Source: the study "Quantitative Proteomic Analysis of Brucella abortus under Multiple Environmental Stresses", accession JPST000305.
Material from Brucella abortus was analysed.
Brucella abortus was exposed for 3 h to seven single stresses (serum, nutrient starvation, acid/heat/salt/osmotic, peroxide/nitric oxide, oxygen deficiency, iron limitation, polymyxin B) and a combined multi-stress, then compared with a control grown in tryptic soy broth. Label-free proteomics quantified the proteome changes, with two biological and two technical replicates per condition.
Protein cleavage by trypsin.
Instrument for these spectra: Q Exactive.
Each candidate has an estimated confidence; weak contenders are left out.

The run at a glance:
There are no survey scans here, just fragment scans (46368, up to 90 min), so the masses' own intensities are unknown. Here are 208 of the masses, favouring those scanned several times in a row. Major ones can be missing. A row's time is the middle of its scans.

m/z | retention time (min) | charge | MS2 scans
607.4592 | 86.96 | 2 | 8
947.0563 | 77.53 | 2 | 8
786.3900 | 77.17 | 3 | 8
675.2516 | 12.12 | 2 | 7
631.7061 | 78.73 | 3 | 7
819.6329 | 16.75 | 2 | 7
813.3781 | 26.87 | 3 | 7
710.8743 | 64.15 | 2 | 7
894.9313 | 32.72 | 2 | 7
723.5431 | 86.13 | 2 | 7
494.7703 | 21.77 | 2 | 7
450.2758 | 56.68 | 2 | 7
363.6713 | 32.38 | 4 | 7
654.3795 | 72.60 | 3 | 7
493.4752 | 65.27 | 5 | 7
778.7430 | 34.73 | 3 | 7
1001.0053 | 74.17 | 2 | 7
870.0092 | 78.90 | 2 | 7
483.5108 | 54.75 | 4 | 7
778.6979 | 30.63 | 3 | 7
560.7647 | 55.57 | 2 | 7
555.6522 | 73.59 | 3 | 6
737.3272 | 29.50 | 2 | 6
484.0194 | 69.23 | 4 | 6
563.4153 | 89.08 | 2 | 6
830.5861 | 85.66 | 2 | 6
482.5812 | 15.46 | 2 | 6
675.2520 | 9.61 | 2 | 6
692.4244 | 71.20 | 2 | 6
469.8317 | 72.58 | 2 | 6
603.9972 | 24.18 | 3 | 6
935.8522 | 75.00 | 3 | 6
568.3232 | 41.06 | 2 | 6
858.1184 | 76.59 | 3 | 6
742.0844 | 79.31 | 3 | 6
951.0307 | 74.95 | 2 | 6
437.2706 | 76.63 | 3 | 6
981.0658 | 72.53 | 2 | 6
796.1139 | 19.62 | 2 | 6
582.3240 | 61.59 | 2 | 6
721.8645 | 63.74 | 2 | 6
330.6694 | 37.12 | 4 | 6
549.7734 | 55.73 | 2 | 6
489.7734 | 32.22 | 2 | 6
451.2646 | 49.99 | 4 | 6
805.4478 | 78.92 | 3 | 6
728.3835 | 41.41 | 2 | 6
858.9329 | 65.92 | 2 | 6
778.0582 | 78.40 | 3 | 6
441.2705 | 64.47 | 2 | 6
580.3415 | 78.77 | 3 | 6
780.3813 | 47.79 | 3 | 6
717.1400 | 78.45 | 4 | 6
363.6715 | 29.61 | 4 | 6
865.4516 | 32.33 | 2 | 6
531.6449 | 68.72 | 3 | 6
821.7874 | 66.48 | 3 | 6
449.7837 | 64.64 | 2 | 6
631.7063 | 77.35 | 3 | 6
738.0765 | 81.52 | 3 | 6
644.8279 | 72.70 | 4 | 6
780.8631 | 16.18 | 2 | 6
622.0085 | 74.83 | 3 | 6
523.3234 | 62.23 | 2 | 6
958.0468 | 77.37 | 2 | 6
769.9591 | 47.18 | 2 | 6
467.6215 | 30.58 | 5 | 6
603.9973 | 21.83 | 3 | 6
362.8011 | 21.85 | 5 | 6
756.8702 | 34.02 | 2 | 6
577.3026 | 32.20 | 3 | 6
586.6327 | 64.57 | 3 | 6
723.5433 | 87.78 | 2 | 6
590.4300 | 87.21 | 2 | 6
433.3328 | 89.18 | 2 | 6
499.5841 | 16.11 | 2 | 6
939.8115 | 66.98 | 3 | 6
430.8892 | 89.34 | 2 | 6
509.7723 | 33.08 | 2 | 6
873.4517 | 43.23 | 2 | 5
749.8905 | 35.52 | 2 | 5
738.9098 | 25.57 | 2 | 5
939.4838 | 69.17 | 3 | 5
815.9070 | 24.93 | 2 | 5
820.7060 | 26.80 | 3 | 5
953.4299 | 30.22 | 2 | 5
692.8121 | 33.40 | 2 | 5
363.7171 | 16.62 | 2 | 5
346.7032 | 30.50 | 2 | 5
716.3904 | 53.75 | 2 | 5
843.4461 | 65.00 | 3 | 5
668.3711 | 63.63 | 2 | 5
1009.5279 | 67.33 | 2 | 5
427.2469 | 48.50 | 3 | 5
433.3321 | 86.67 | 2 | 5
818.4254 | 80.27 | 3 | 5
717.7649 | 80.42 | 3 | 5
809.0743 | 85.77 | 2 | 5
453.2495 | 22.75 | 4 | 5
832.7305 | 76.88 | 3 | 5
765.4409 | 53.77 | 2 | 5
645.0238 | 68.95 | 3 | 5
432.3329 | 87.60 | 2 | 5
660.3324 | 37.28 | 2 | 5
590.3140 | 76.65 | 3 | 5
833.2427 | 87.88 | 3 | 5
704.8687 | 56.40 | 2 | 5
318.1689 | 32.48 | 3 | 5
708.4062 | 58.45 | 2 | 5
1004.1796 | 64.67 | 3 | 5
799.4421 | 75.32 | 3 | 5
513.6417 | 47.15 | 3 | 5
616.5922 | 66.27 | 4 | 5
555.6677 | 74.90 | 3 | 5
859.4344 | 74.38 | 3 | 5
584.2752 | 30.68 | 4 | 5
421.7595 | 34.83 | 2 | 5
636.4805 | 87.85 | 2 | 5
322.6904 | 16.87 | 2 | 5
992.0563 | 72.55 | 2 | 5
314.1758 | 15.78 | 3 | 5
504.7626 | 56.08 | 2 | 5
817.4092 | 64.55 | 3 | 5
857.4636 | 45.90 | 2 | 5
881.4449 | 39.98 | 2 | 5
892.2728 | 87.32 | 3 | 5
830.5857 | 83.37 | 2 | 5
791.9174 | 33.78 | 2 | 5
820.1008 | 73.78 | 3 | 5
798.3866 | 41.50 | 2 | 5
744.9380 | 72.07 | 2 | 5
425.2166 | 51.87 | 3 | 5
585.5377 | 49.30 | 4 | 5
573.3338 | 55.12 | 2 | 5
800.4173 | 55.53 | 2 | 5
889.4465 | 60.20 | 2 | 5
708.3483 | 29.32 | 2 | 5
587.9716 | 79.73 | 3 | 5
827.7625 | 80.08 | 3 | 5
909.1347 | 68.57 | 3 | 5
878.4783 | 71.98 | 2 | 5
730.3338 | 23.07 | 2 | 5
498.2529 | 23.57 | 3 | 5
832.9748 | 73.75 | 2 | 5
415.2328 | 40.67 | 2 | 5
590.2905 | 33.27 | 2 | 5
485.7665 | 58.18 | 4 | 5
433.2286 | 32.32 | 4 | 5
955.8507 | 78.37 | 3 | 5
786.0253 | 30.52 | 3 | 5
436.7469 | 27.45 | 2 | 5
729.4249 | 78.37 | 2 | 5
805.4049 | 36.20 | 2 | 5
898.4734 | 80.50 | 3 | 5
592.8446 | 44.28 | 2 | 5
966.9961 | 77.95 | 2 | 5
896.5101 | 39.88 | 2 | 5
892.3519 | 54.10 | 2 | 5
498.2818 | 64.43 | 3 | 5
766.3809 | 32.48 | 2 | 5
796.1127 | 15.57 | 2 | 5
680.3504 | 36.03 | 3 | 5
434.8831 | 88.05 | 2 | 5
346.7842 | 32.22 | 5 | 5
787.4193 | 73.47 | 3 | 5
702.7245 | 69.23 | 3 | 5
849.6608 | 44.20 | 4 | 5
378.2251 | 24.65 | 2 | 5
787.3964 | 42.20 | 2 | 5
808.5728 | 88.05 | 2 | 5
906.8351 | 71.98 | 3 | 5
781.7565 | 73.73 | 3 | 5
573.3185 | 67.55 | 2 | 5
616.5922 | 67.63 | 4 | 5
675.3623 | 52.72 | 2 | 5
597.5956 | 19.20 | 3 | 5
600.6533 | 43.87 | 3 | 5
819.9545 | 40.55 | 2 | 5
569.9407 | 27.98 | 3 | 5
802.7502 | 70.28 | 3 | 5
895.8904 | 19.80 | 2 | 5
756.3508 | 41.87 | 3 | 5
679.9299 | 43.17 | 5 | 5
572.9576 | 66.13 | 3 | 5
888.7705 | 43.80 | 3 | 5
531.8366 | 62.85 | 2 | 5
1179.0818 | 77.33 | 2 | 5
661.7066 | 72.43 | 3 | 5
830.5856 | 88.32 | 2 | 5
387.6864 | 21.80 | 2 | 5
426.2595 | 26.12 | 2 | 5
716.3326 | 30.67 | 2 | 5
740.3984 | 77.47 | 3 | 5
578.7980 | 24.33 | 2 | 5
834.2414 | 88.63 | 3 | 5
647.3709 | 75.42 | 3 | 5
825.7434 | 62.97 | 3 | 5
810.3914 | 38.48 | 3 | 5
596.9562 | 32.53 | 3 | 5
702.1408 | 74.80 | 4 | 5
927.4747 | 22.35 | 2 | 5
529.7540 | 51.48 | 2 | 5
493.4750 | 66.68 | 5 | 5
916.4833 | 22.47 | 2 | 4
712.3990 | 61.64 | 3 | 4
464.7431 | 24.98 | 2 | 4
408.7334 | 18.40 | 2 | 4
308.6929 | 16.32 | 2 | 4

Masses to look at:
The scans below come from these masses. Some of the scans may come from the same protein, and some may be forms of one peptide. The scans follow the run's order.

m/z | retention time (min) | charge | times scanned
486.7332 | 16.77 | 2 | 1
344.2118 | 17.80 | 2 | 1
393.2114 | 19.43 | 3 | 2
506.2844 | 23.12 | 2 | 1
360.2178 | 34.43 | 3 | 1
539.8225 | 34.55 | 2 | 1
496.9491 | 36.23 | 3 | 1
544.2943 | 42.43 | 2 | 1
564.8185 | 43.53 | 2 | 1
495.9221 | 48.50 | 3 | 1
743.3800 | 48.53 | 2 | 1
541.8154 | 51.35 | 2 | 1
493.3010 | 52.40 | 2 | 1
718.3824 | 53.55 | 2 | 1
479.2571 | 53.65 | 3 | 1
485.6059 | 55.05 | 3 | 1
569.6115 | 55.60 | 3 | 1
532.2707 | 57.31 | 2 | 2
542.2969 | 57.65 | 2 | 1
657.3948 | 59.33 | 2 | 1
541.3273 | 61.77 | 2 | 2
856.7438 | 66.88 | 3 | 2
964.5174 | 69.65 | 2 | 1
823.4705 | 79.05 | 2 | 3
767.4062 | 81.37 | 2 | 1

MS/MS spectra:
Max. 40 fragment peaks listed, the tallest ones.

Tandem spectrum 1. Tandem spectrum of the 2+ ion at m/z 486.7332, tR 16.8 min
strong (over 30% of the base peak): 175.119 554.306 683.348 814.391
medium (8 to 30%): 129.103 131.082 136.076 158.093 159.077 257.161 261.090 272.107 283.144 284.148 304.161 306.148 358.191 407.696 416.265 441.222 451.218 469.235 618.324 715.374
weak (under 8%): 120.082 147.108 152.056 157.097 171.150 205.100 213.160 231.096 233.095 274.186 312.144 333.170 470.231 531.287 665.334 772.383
Candidates, best first: {"GTMELHER": 0.99}
Matched peaks:
a2 131.082
y1-NH3 158.093
b2 159.077
y1 175.119
TM-CO internal 205.100
TM internal 233.095
ME internal 261.090
b3-H2O 272.107
y2 304.161
y5-H2O(2+) 333.170
y6(2+) 407.696
y3 441.222
y4 554.306
y5-H2O 665.334
y5 683.348
y6 814.391
Likely interfering peptide: EEPSDVAAR/2 at m/z 487.23, with y4 416.265, y5 531.287, y6 618.324, y7 715.374

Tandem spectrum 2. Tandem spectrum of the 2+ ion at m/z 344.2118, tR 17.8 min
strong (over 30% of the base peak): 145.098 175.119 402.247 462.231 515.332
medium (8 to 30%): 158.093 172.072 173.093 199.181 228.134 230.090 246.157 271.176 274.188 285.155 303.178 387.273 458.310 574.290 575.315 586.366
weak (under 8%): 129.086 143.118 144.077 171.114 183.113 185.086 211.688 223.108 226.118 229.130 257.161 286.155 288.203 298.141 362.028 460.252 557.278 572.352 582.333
Candidates, best first: {"TAGAVLR": 0.99}
Matched peaks:
AV-CO internal 143.118
a2 145.098
y1-NH3 158.093
AV internal 171.114
b2 173.093
y1 175.119
GAV internal 228.134
y2-NH3 271.176
y2 288.203
y3 387.273
y4 458.310
y5 515.332
y6 586.366
Likely interfering peptide: NGLVGAR/2 at m/z 343.70, with b2 172.072, y2 246.157, b3 285.155, y3 303.178, y4 402.247, y6 572.352

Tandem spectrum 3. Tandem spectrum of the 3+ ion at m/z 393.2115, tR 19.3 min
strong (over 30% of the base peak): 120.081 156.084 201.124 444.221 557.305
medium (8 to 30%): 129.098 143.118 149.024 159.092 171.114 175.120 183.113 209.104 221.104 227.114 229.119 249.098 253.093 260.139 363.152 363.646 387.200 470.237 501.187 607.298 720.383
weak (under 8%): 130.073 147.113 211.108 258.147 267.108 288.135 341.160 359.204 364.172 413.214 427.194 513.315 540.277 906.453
Candidates, best first: {"VATWLHGHEK": 0.99}
Matched peaks:
a2 143.118
y1 147.113
imm W 159.092
b2 171.114
y2-H2O 258.147
precursor-H2O(3+) 387.200
y3 413.214
y4 470.237
y5 607.298
y6 720.383
y7 906.453

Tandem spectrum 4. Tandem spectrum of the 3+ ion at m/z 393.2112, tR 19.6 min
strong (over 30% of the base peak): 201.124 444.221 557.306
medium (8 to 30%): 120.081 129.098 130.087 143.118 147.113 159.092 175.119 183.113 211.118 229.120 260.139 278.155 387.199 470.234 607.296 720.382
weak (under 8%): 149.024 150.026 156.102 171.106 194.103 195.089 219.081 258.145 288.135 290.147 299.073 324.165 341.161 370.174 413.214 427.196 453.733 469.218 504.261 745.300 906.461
The same precursor as scan 3 and at about the same time. Shared peaks include scan 3's y1, y3, y4, y5, y6 and y7.
Candidates, best first: {"VATWLHGHEK": 0.99}
Matched peaks:
y1-NH3 130.087
a2 143.118
y1 147.113
imm W 159.092
y2-H2O 258.145
precursor-H2O(3+) 387.199
y3 413.214
y7(2+) 453.733
y4 470.234
y8(2+) 504.261
y5 607.296
y6 720.382
y7 906.461

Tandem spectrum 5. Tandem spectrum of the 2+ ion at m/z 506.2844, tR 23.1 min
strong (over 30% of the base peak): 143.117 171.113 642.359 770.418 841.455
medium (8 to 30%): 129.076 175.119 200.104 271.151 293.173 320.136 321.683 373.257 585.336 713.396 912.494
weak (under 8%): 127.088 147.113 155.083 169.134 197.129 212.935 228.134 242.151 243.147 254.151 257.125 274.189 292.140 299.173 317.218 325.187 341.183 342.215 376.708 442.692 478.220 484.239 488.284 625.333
Candidates, best first: {"VAAGAGPDVVR": 0.99}
Matched peaks:
GP-CO internal 127.088
a2 143.117
GP internal 155.083
b2 171.113
y1 175.119
AAG internal 200.104
b3 242.151
AGAG internal 257.125
y2 274.189
y5(2+) 293.173
b4 299.173
y6(2+) 321.683
y3 373.257
y8-H2O(2+) 376.708
y4 488.284
y5 585.336
y6-NH3 625.333
y6 642.359
y7 713.396
y8 770.418
y9 841.455
y10 912.494

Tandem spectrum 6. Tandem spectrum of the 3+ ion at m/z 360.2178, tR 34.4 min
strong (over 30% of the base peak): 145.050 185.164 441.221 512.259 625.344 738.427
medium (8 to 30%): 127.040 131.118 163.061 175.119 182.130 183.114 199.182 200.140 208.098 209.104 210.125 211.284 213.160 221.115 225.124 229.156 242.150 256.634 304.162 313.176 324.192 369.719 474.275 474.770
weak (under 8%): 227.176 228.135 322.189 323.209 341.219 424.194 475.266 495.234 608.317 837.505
Candidates, best first: {"LQVLLAHER": 0.99}
Matched peaks:
y1 175.119
VL-CO internal 185.164
LL-CO internal 199.182
QV-CO internal 200.140
AH internal 209.104
VL internal 213.160
y3(2+) 221.115
b2-NH3 225.124
LL internal 227.176
QV internal 228.135
b2 242.150
y4(2+) 256.634
y2 304.162
y5(2+) 313.176
LAH internal 322.189
b3-H2O 323.209
b3-NH3 324.192
b3 341.219
y6(2+) 369.719
y3-NH3 424.194
y3 441.221
y8-H2O(2+) 474.275
y8-NH3(2+) 474.770
y4-NH3 495.234
y4 512.259
y5-NH3 608.317
y5 625.344
y6 738.427

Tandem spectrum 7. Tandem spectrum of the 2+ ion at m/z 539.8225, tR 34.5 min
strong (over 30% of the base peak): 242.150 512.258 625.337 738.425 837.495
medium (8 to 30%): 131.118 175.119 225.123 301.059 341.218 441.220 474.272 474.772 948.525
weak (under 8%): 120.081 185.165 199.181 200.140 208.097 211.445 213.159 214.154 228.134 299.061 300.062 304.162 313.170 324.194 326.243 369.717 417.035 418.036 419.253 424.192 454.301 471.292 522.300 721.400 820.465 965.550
The same neutral mass as scan 6, in a different charge state and at about the same time. Shared peaks include that scan's y1, y2, y3, y4, y5, y5(2+), y6 and y6(2+).
Candidates, best first: {"LQVLLAHER": 0.99}
Matched peaks:
y1 175.119
VL-CO internal 185.165
QV-CO internal 200.140
VL internal 213.159
a2 214.154
b2-NH3 225.123
QV internal 228.134
b2 242.150
y2 304.162
y5(2+) 313.170
b3-NH3 324.194
VLL internal 326.243
b3 341.218
y6(2+) 369.717
y7(2+) 419.253
y3-NH3 424.192
y3 441.220
b4 454.301
y8-H2O(2+) 474.272
y8-NH3(2+) 474.772
y4 512.258
y5 625.337
y6-NH3 721.400
y6 738.425
y7-NH3 820.465
y7 837.495
y8-NH3 948.525
y8 965.550

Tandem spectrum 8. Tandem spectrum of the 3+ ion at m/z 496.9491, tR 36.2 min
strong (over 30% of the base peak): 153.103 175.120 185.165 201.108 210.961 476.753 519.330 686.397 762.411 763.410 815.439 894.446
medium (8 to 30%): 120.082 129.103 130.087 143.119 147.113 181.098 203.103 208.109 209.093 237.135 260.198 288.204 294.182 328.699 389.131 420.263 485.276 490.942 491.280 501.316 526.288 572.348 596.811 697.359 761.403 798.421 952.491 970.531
Candidates, best first: {"QPLVVHENANVLR": 0.99}
Matched peaks:
y1 175.120
b2-H2O 208.109
b2-NH3 209.093
VH internal 237.135
y2 288.204
b6-H2O(2+) 328.699
b4-H2O 420.263
y8(2+) 476.753
precursor-H2O(3+) 490.942
y4 501.316
b5-H2O 519.330
y9(2+) 526.288
y5 572.348
y6 686.397
y7 815.439
y8 952.491

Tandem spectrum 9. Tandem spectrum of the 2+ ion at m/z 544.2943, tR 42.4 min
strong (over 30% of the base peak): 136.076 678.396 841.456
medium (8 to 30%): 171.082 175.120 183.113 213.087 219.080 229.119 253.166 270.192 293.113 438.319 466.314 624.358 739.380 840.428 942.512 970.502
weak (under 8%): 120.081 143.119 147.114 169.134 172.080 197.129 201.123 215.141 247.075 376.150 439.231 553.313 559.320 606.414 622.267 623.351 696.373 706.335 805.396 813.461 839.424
Candidates, best first: {"IRPVPDYEV": 0.99}
Matched peaks:
imm Y 136.076
PV-CO internal 169.134
PV internal 197.129
PD internal 213.087
y2-H2O 229.119
b2-NH3 253.166
b2 270.192
YE internal 293.113
PDY internal 376.150
a4 438.319
b4 466.314
y5 622.267
b6 678.396
a7 813.461
b7 841.456
b8 970.502

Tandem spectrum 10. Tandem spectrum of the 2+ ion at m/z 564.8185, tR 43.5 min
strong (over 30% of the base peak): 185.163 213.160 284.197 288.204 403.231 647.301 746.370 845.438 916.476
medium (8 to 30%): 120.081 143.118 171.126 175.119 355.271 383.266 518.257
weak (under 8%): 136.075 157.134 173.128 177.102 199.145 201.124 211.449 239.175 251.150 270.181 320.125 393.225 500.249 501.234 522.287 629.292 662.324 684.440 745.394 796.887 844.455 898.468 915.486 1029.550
Candidates, best first: {"VIAINGEVGEK": 0.90}
Matched peaks:
a2 185.163
b2 213.160
b3 284.197
y8 845.438
y9-H2O 898.468
y9 916.476
y10 1029.550

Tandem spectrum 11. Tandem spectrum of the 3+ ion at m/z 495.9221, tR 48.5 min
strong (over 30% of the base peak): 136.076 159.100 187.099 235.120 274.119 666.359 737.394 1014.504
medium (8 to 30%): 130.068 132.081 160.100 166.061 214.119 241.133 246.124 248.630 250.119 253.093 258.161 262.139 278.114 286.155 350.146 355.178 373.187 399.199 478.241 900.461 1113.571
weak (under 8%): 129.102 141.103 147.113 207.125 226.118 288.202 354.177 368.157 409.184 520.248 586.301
Candidates, best first: {"VSWVNYAGLPHDK": 0.99}
Matched peaks:
y1-H2O 129.102
imm Y 136.076
y1 147.113
y4(2+) 248.630
y2 262.139
PHD internal 350.146
b3-H2O 355.178
b3 373.187
y3 399.199
y4-H2O 478.241
b5 586.301
y6 666.359
y7 737.394
y8 900.461
y9 1014.504
y10 1113.571

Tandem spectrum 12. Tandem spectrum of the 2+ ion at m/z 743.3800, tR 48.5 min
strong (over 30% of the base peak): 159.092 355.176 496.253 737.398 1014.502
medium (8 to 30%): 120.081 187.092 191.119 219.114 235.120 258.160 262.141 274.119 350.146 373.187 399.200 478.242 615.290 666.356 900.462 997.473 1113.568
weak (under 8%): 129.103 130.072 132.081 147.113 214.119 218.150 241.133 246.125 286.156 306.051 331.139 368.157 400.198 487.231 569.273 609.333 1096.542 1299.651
Same neutral mass as scan 11, at another charge and at about the same time. Recurring here: that scan's y1, y2, y3, y6, y7, y8, y9 and y10.
Candidates, best first: {"VSWVNYAGLPHDK": 0.99}
Matched peaks:
y1-H2O 129.103
y1 147.113
imm W 159.092
VN internal 214.119
PH internal 235.120
SW-CO internal 246.125
WV-CO internal 258.160
y2 262.141
SW internal 274.119
WV internal 286.156
PHD internal 350.146
b3-H2O 355.176
b3 373.187
y3 399.200
WVN internal 400.198
y4-H2O 478.242
SWVN internal 487.231
y4 496.253
b5-NH3 569.273
y5 609.333
y6 666.356
y7 737.398
y8 900.462
y9-NH3 997.473
y9 1014.502
y10-NH3 1096.542
y10 1113.568
y11 1299.651

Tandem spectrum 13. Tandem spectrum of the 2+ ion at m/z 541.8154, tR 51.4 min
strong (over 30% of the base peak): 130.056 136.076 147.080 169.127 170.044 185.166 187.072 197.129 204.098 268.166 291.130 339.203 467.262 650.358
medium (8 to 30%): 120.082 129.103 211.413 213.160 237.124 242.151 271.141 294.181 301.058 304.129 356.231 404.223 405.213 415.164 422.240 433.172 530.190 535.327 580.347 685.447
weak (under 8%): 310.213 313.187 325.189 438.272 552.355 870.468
Candidates, best first: no peptide assigned

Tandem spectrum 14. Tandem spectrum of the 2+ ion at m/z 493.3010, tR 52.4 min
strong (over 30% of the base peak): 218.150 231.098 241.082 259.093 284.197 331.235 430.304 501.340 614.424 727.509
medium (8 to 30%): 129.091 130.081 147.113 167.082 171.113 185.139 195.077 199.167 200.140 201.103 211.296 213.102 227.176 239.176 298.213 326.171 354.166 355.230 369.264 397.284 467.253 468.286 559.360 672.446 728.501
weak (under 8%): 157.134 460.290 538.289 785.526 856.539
Candidates, best first: {"EEILAVIAK": 0.99}
Matched peaks:
y1 147.113
AV internal 171.113
y2-H2O 200.140
y2 218.150
IL internal 227.176
a2 231.098
b2-H2O 241.082
b2 259.093
LAV internal 284.197
ILA internal 298.213
y3 331.235
b3-H2O 354.166
ILAV internal 397.284
y4 430.304
b4-H2O 467.253
y5 501.340
b5-H2O 538.289
y6 614.424
y7 727.509

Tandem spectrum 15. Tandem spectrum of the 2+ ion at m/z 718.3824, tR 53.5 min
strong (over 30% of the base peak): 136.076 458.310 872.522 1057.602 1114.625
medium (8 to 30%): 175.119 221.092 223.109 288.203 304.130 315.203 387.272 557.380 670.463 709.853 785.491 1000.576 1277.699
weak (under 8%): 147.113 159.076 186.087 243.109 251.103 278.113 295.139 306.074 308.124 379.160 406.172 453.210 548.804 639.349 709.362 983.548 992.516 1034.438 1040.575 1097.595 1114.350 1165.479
Candidates, best first: {"ASYGGQSDLVAVLR": 0.99}
Matched peaks:
imm Y 136.076
b2 159.076
y1 175.119
GQ internal 186.087
YG internal 221.092
SY-CO internal 223.109
GGQ internal 243.109
SY internal 251.103
YGG internal 278.113
y2 288.203
b3-H2O 304.130
SYG internal 308.124
b4 379.160
y3 387.272
YGGQ internal 406.172
y4 458.310
y5 557.380
y12(2+) 639.349
y6 670.463
y7 785.491
y8 872.522
y9-NH3 983.548
y9 1000.576
y10-NH3 1040.575
y10 1057.602
y11-NH3 1097.595
y11 1114.625
y12 1277.699

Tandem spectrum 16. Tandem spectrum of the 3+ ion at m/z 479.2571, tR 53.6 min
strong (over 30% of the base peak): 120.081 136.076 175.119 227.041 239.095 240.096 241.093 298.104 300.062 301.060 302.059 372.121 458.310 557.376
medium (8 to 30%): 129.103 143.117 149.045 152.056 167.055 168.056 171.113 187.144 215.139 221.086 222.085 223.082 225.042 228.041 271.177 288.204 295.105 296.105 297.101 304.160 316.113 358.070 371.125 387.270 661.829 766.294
The same neutral mass as scan 15, at another charge and at about the same time. The peaks in common include scan 15's y1, y2, y3, y4 and y5.
Candidates, best first: {"ASYGGQSDLVAVLR": 0.90}
Matched peaks:
imm Y 136.076
y1 175.119
y2-NH3 271.177
y2 288.204
y3 387.270
y4 458.310
y5 557.376
b8 766.294

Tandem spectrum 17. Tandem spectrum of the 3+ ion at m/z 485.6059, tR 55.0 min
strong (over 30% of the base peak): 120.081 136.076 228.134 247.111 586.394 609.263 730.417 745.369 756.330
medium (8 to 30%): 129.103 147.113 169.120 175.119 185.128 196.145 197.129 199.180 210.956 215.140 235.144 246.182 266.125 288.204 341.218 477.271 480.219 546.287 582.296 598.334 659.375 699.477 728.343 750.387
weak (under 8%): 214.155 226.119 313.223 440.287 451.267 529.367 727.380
Candidates, best first: {"HQVDEFIGVALVK": 0.99}
Matched peaks:
imm F 120.081
y1-H2O 129.103
y1 147.113
AL internal 185.128
QV internal 228.134
y2 246.182
b2 266.125
IGVA internal 341.218
b4 480.219
y5 529.367
y6 586.394
b5 609.263
y12(2+) 659.375
y7 699.477
b6 756.330

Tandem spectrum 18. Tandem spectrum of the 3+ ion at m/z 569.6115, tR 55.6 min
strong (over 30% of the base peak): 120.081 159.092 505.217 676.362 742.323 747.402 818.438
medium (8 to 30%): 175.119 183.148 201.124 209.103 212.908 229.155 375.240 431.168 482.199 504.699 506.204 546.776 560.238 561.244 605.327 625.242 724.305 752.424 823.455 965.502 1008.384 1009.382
Candidates, best first: {"HAESMSVFAAATELSR": 0.99}
Matched peaks:
imm F 120.081
y1 175.119
LS internal 201.124
b2 209.103
y3 375.240
y5 605.327
b6-H2O 625.242
y6 676.362
b7-H2O 724.305
b7 742.323
y7 747.402
y8 818.438
y9 965.502

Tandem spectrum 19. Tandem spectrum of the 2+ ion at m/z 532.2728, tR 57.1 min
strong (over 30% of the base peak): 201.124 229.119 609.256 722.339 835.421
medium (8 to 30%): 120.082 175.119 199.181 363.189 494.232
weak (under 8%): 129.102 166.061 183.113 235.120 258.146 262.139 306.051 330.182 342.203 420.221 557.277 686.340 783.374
Candidates, best first: {"DLLLDMTDK": 0.99}
Matched peaks:
y1-H2O 129.102
a2 201.124
b2 229.119
y2 262.139
b3 342.203
y3 363.189
y4 494.232
y5 609.256
y6 722.339
y7 835.421

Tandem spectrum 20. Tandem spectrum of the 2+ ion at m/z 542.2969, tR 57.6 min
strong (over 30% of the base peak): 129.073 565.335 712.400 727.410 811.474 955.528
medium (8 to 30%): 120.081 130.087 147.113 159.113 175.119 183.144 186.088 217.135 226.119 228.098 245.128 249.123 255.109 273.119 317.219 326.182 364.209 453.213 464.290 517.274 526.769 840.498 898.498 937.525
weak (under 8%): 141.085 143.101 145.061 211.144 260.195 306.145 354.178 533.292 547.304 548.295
Candidates, best first: {"GAGSVFTFGIK": 0.99}
Matched peaks:
imm F 120.081
y1-NH3 130.087
GS internal 145.061
y1 147.113
b3 186.088
FT internal 249.123
b4-H2O 255.109
y2 260.195
b4 273.119
TFG internal 306.145
y3 317.219
b5-H2O 354.178
FTFG internal 453.213
y4 464.290
precursor-H2O(2+) 533.292
y5 565.335
y6 712.400
y7 811.474
y8 898.498
y9-H2O 937.525
y9 955.528

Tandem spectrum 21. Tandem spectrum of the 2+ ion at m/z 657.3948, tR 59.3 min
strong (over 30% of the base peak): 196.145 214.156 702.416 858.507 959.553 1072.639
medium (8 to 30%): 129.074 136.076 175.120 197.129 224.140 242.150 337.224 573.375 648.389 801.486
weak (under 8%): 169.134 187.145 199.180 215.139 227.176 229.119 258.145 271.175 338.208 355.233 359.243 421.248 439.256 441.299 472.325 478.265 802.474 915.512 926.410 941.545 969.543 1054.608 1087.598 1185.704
Candidates, best first: {"QILTGVETLALR": 0.99}
Matched peaks:
y1 175.120
LT-CO internal 187.145
LT-H2O internal 197.129
IL-CO internal 199.180
a2 214.156
LT internal 215.139
b2-H2O 224.140
IL internal 227.176
VE internal 229.119
b2 242.150
TGV internal 258.145
y2-NH3 271.175
b3-H2O 337.224
b3-NH3 338.208
b3 355.233
y3 359.243
y8-NH3(2+) 421.248
b4-NH3 439.256
y4 472.325
y5 573.375
precursor-H2O(2+) 648.389
y6 702.416
y7 801.486
y8 858.507
y9-H2O 941.545
y9 959.553
y10 1072.639

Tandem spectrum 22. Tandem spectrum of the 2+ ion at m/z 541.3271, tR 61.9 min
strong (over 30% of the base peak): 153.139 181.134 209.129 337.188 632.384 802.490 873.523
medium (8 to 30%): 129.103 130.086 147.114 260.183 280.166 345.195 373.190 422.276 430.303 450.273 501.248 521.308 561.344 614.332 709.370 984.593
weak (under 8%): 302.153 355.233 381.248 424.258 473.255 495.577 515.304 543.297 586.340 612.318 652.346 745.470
Candidates, best first: unassigned

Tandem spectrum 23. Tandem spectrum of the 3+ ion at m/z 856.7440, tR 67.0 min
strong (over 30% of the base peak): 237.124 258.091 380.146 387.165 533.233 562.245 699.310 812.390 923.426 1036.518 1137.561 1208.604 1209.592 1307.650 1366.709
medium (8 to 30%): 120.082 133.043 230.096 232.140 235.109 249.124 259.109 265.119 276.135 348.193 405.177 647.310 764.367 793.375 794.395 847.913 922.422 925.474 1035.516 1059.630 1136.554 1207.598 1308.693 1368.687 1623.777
Candidates, best first: no reliable match
Part of the spectrum fits: EFQVATLEFIGEDGR/2 at m/z 855.92, with y2 232.140, b3 405.177, y5 533.233, y8 922.422, y9 1035.516, y10 1136.554, y11 1207.598

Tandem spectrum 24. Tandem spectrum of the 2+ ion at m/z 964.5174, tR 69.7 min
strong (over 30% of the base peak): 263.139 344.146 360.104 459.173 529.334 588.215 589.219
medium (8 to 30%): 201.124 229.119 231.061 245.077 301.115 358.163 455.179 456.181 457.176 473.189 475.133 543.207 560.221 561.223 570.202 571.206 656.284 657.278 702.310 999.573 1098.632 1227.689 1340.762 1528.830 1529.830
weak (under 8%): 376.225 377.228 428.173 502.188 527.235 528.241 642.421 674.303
Candidates, best first: {"GDQVSTLEVDIELPLTAK": 0.90}
Matched peaks:
y2-NH3 201.124
b3 301.115
y5 529.334
y6 642.421
y9 999.573
y10 1098.632
y11 1227.689
y12 1340.762
y14 1528.830
y14+i 1529.830

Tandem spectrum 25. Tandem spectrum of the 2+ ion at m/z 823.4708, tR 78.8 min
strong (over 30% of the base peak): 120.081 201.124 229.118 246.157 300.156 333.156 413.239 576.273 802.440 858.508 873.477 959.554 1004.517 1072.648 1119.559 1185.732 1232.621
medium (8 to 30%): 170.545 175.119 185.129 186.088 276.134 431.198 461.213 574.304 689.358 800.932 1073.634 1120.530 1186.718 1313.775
Compared with scan 21, the neutral mass is about 332.15 Da heavier. Shared peaks include that scan's y1, y8, y9 and y10. Shifted by that mass: that scan's b2 to 574.304 (b5 here).
Candidates, best first: {"NAFQILTGVETLALR": 0.99}
Matched peaks:
imm F 120.081
y1 175.119
b2 186.088
b3 333.156
b4 461.213
b5 574.304
y8 858.508
y9 959.554
y10 1072.648
y11 1185.732
y12 1313.775

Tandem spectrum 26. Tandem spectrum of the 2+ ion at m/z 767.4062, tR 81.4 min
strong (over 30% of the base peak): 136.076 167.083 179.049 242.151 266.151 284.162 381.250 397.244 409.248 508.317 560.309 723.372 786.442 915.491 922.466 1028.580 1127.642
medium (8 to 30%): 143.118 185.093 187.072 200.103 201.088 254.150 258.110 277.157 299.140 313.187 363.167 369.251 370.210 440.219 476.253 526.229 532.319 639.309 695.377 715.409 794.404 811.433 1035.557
Candidates, best first: no peptide assigned

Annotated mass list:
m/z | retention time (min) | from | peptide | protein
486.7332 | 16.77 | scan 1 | GTMELHER | CBS domain protein (Q57CG9)
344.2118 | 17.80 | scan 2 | TAGAVLR | CBS domain protein (Q57CG9)
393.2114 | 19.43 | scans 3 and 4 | VATWLHGHEK | O-succinylhomoserine sulfhydrylase (Q57DV9)
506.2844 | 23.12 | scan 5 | VAAGAGPDVVR | O-succinylhomoserine sulfhydrylase (Q57DV9)
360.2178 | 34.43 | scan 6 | LQVLLAHER | minE
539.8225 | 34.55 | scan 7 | LQVLLAHER | minE
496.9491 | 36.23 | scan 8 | QPLVVHENANVLR | CBS domain protein (Q57CG9)
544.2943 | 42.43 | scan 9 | IRPVPDYEV | CBS domain protein (Q57CG9)
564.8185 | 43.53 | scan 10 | VIAINGEVGEK | Dihydrolipoamide acetyltransferase component of pyruvate dehydrogenase complex (Q577S9)
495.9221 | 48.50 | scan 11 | VSWVNYAGLPHDK | O-succinylhomoserine sulfhydrylase (Q57DV9)
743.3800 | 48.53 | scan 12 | VSWVNYAGLPHDK | O-succinylhomoserine sulfhydrylase (Q57DV9)
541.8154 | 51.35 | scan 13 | unknown | -
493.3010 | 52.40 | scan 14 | EEILAVIAK | minE
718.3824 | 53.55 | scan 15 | ASYGGQSDLVAVLR | minE
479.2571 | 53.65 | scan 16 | ASYGGQSDLVAVLR | minE
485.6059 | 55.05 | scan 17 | HQVDEFIGVALVK | CBS domain protein (Q57CG9)
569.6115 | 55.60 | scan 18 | HAESMSVFAAATELSR | Dihydrolipoamide acetyltransferase component of pyruvate dehydrogenase complex (Q577S9)
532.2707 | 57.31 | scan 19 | DLLLDMTDK | CBS domain protein (Q57CG9)
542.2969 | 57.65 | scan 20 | GAGSVFTFGIK | O-succinylhomoserine sulfhydrylase (Q57DV9)
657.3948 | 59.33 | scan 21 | QILTGVETLALR | O-succinylhomoserine sulfhydrylase (Q57DV9)
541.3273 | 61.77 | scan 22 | unknown | -
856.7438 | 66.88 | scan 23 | unknown | -
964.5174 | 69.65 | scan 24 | GDQVSTLEVDIELPLTAK | minE
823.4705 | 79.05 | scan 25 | NAFQILTGVETLALR | O-succinylhomoserine sulfhydrylase (Q57DV9)
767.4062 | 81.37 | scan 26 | unknown | -

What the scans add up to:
- Scans 1, 2, 8, 9, 17 and 19: 6 peptides of CBS domain protein (BruAb1_1332, Q57CG9). These scans cover residues 105-112, 252-258, 344-365, 376-388 and 514-522 of its 522 residues.
- Scans 3, 4, 5, 11, 12, 20, 21 and 25: 6 peptides of O-succinylhomoserine sulfhydrylase (BruAb1_0807, Q57DV9). These scans cover residues 280-294, 305-327, 339-349 and 395-405 of its 427 residues.
- Scans 6, 7, 14, 15, 16 and 24: 4 peptides of Cell division topological specificity factor (minE, Q577D5). These scans cover residues 21-52 and 68-85 of its 90 residues.
- Scans 10 and 18: 2 peptides of Dihydrolipoamide acetyltransferase component of pyruvate dehydrogenase complex (BruAb2_0698, Q577S9). These scans cover residues 57-67 and 312-327 of its 431 residues.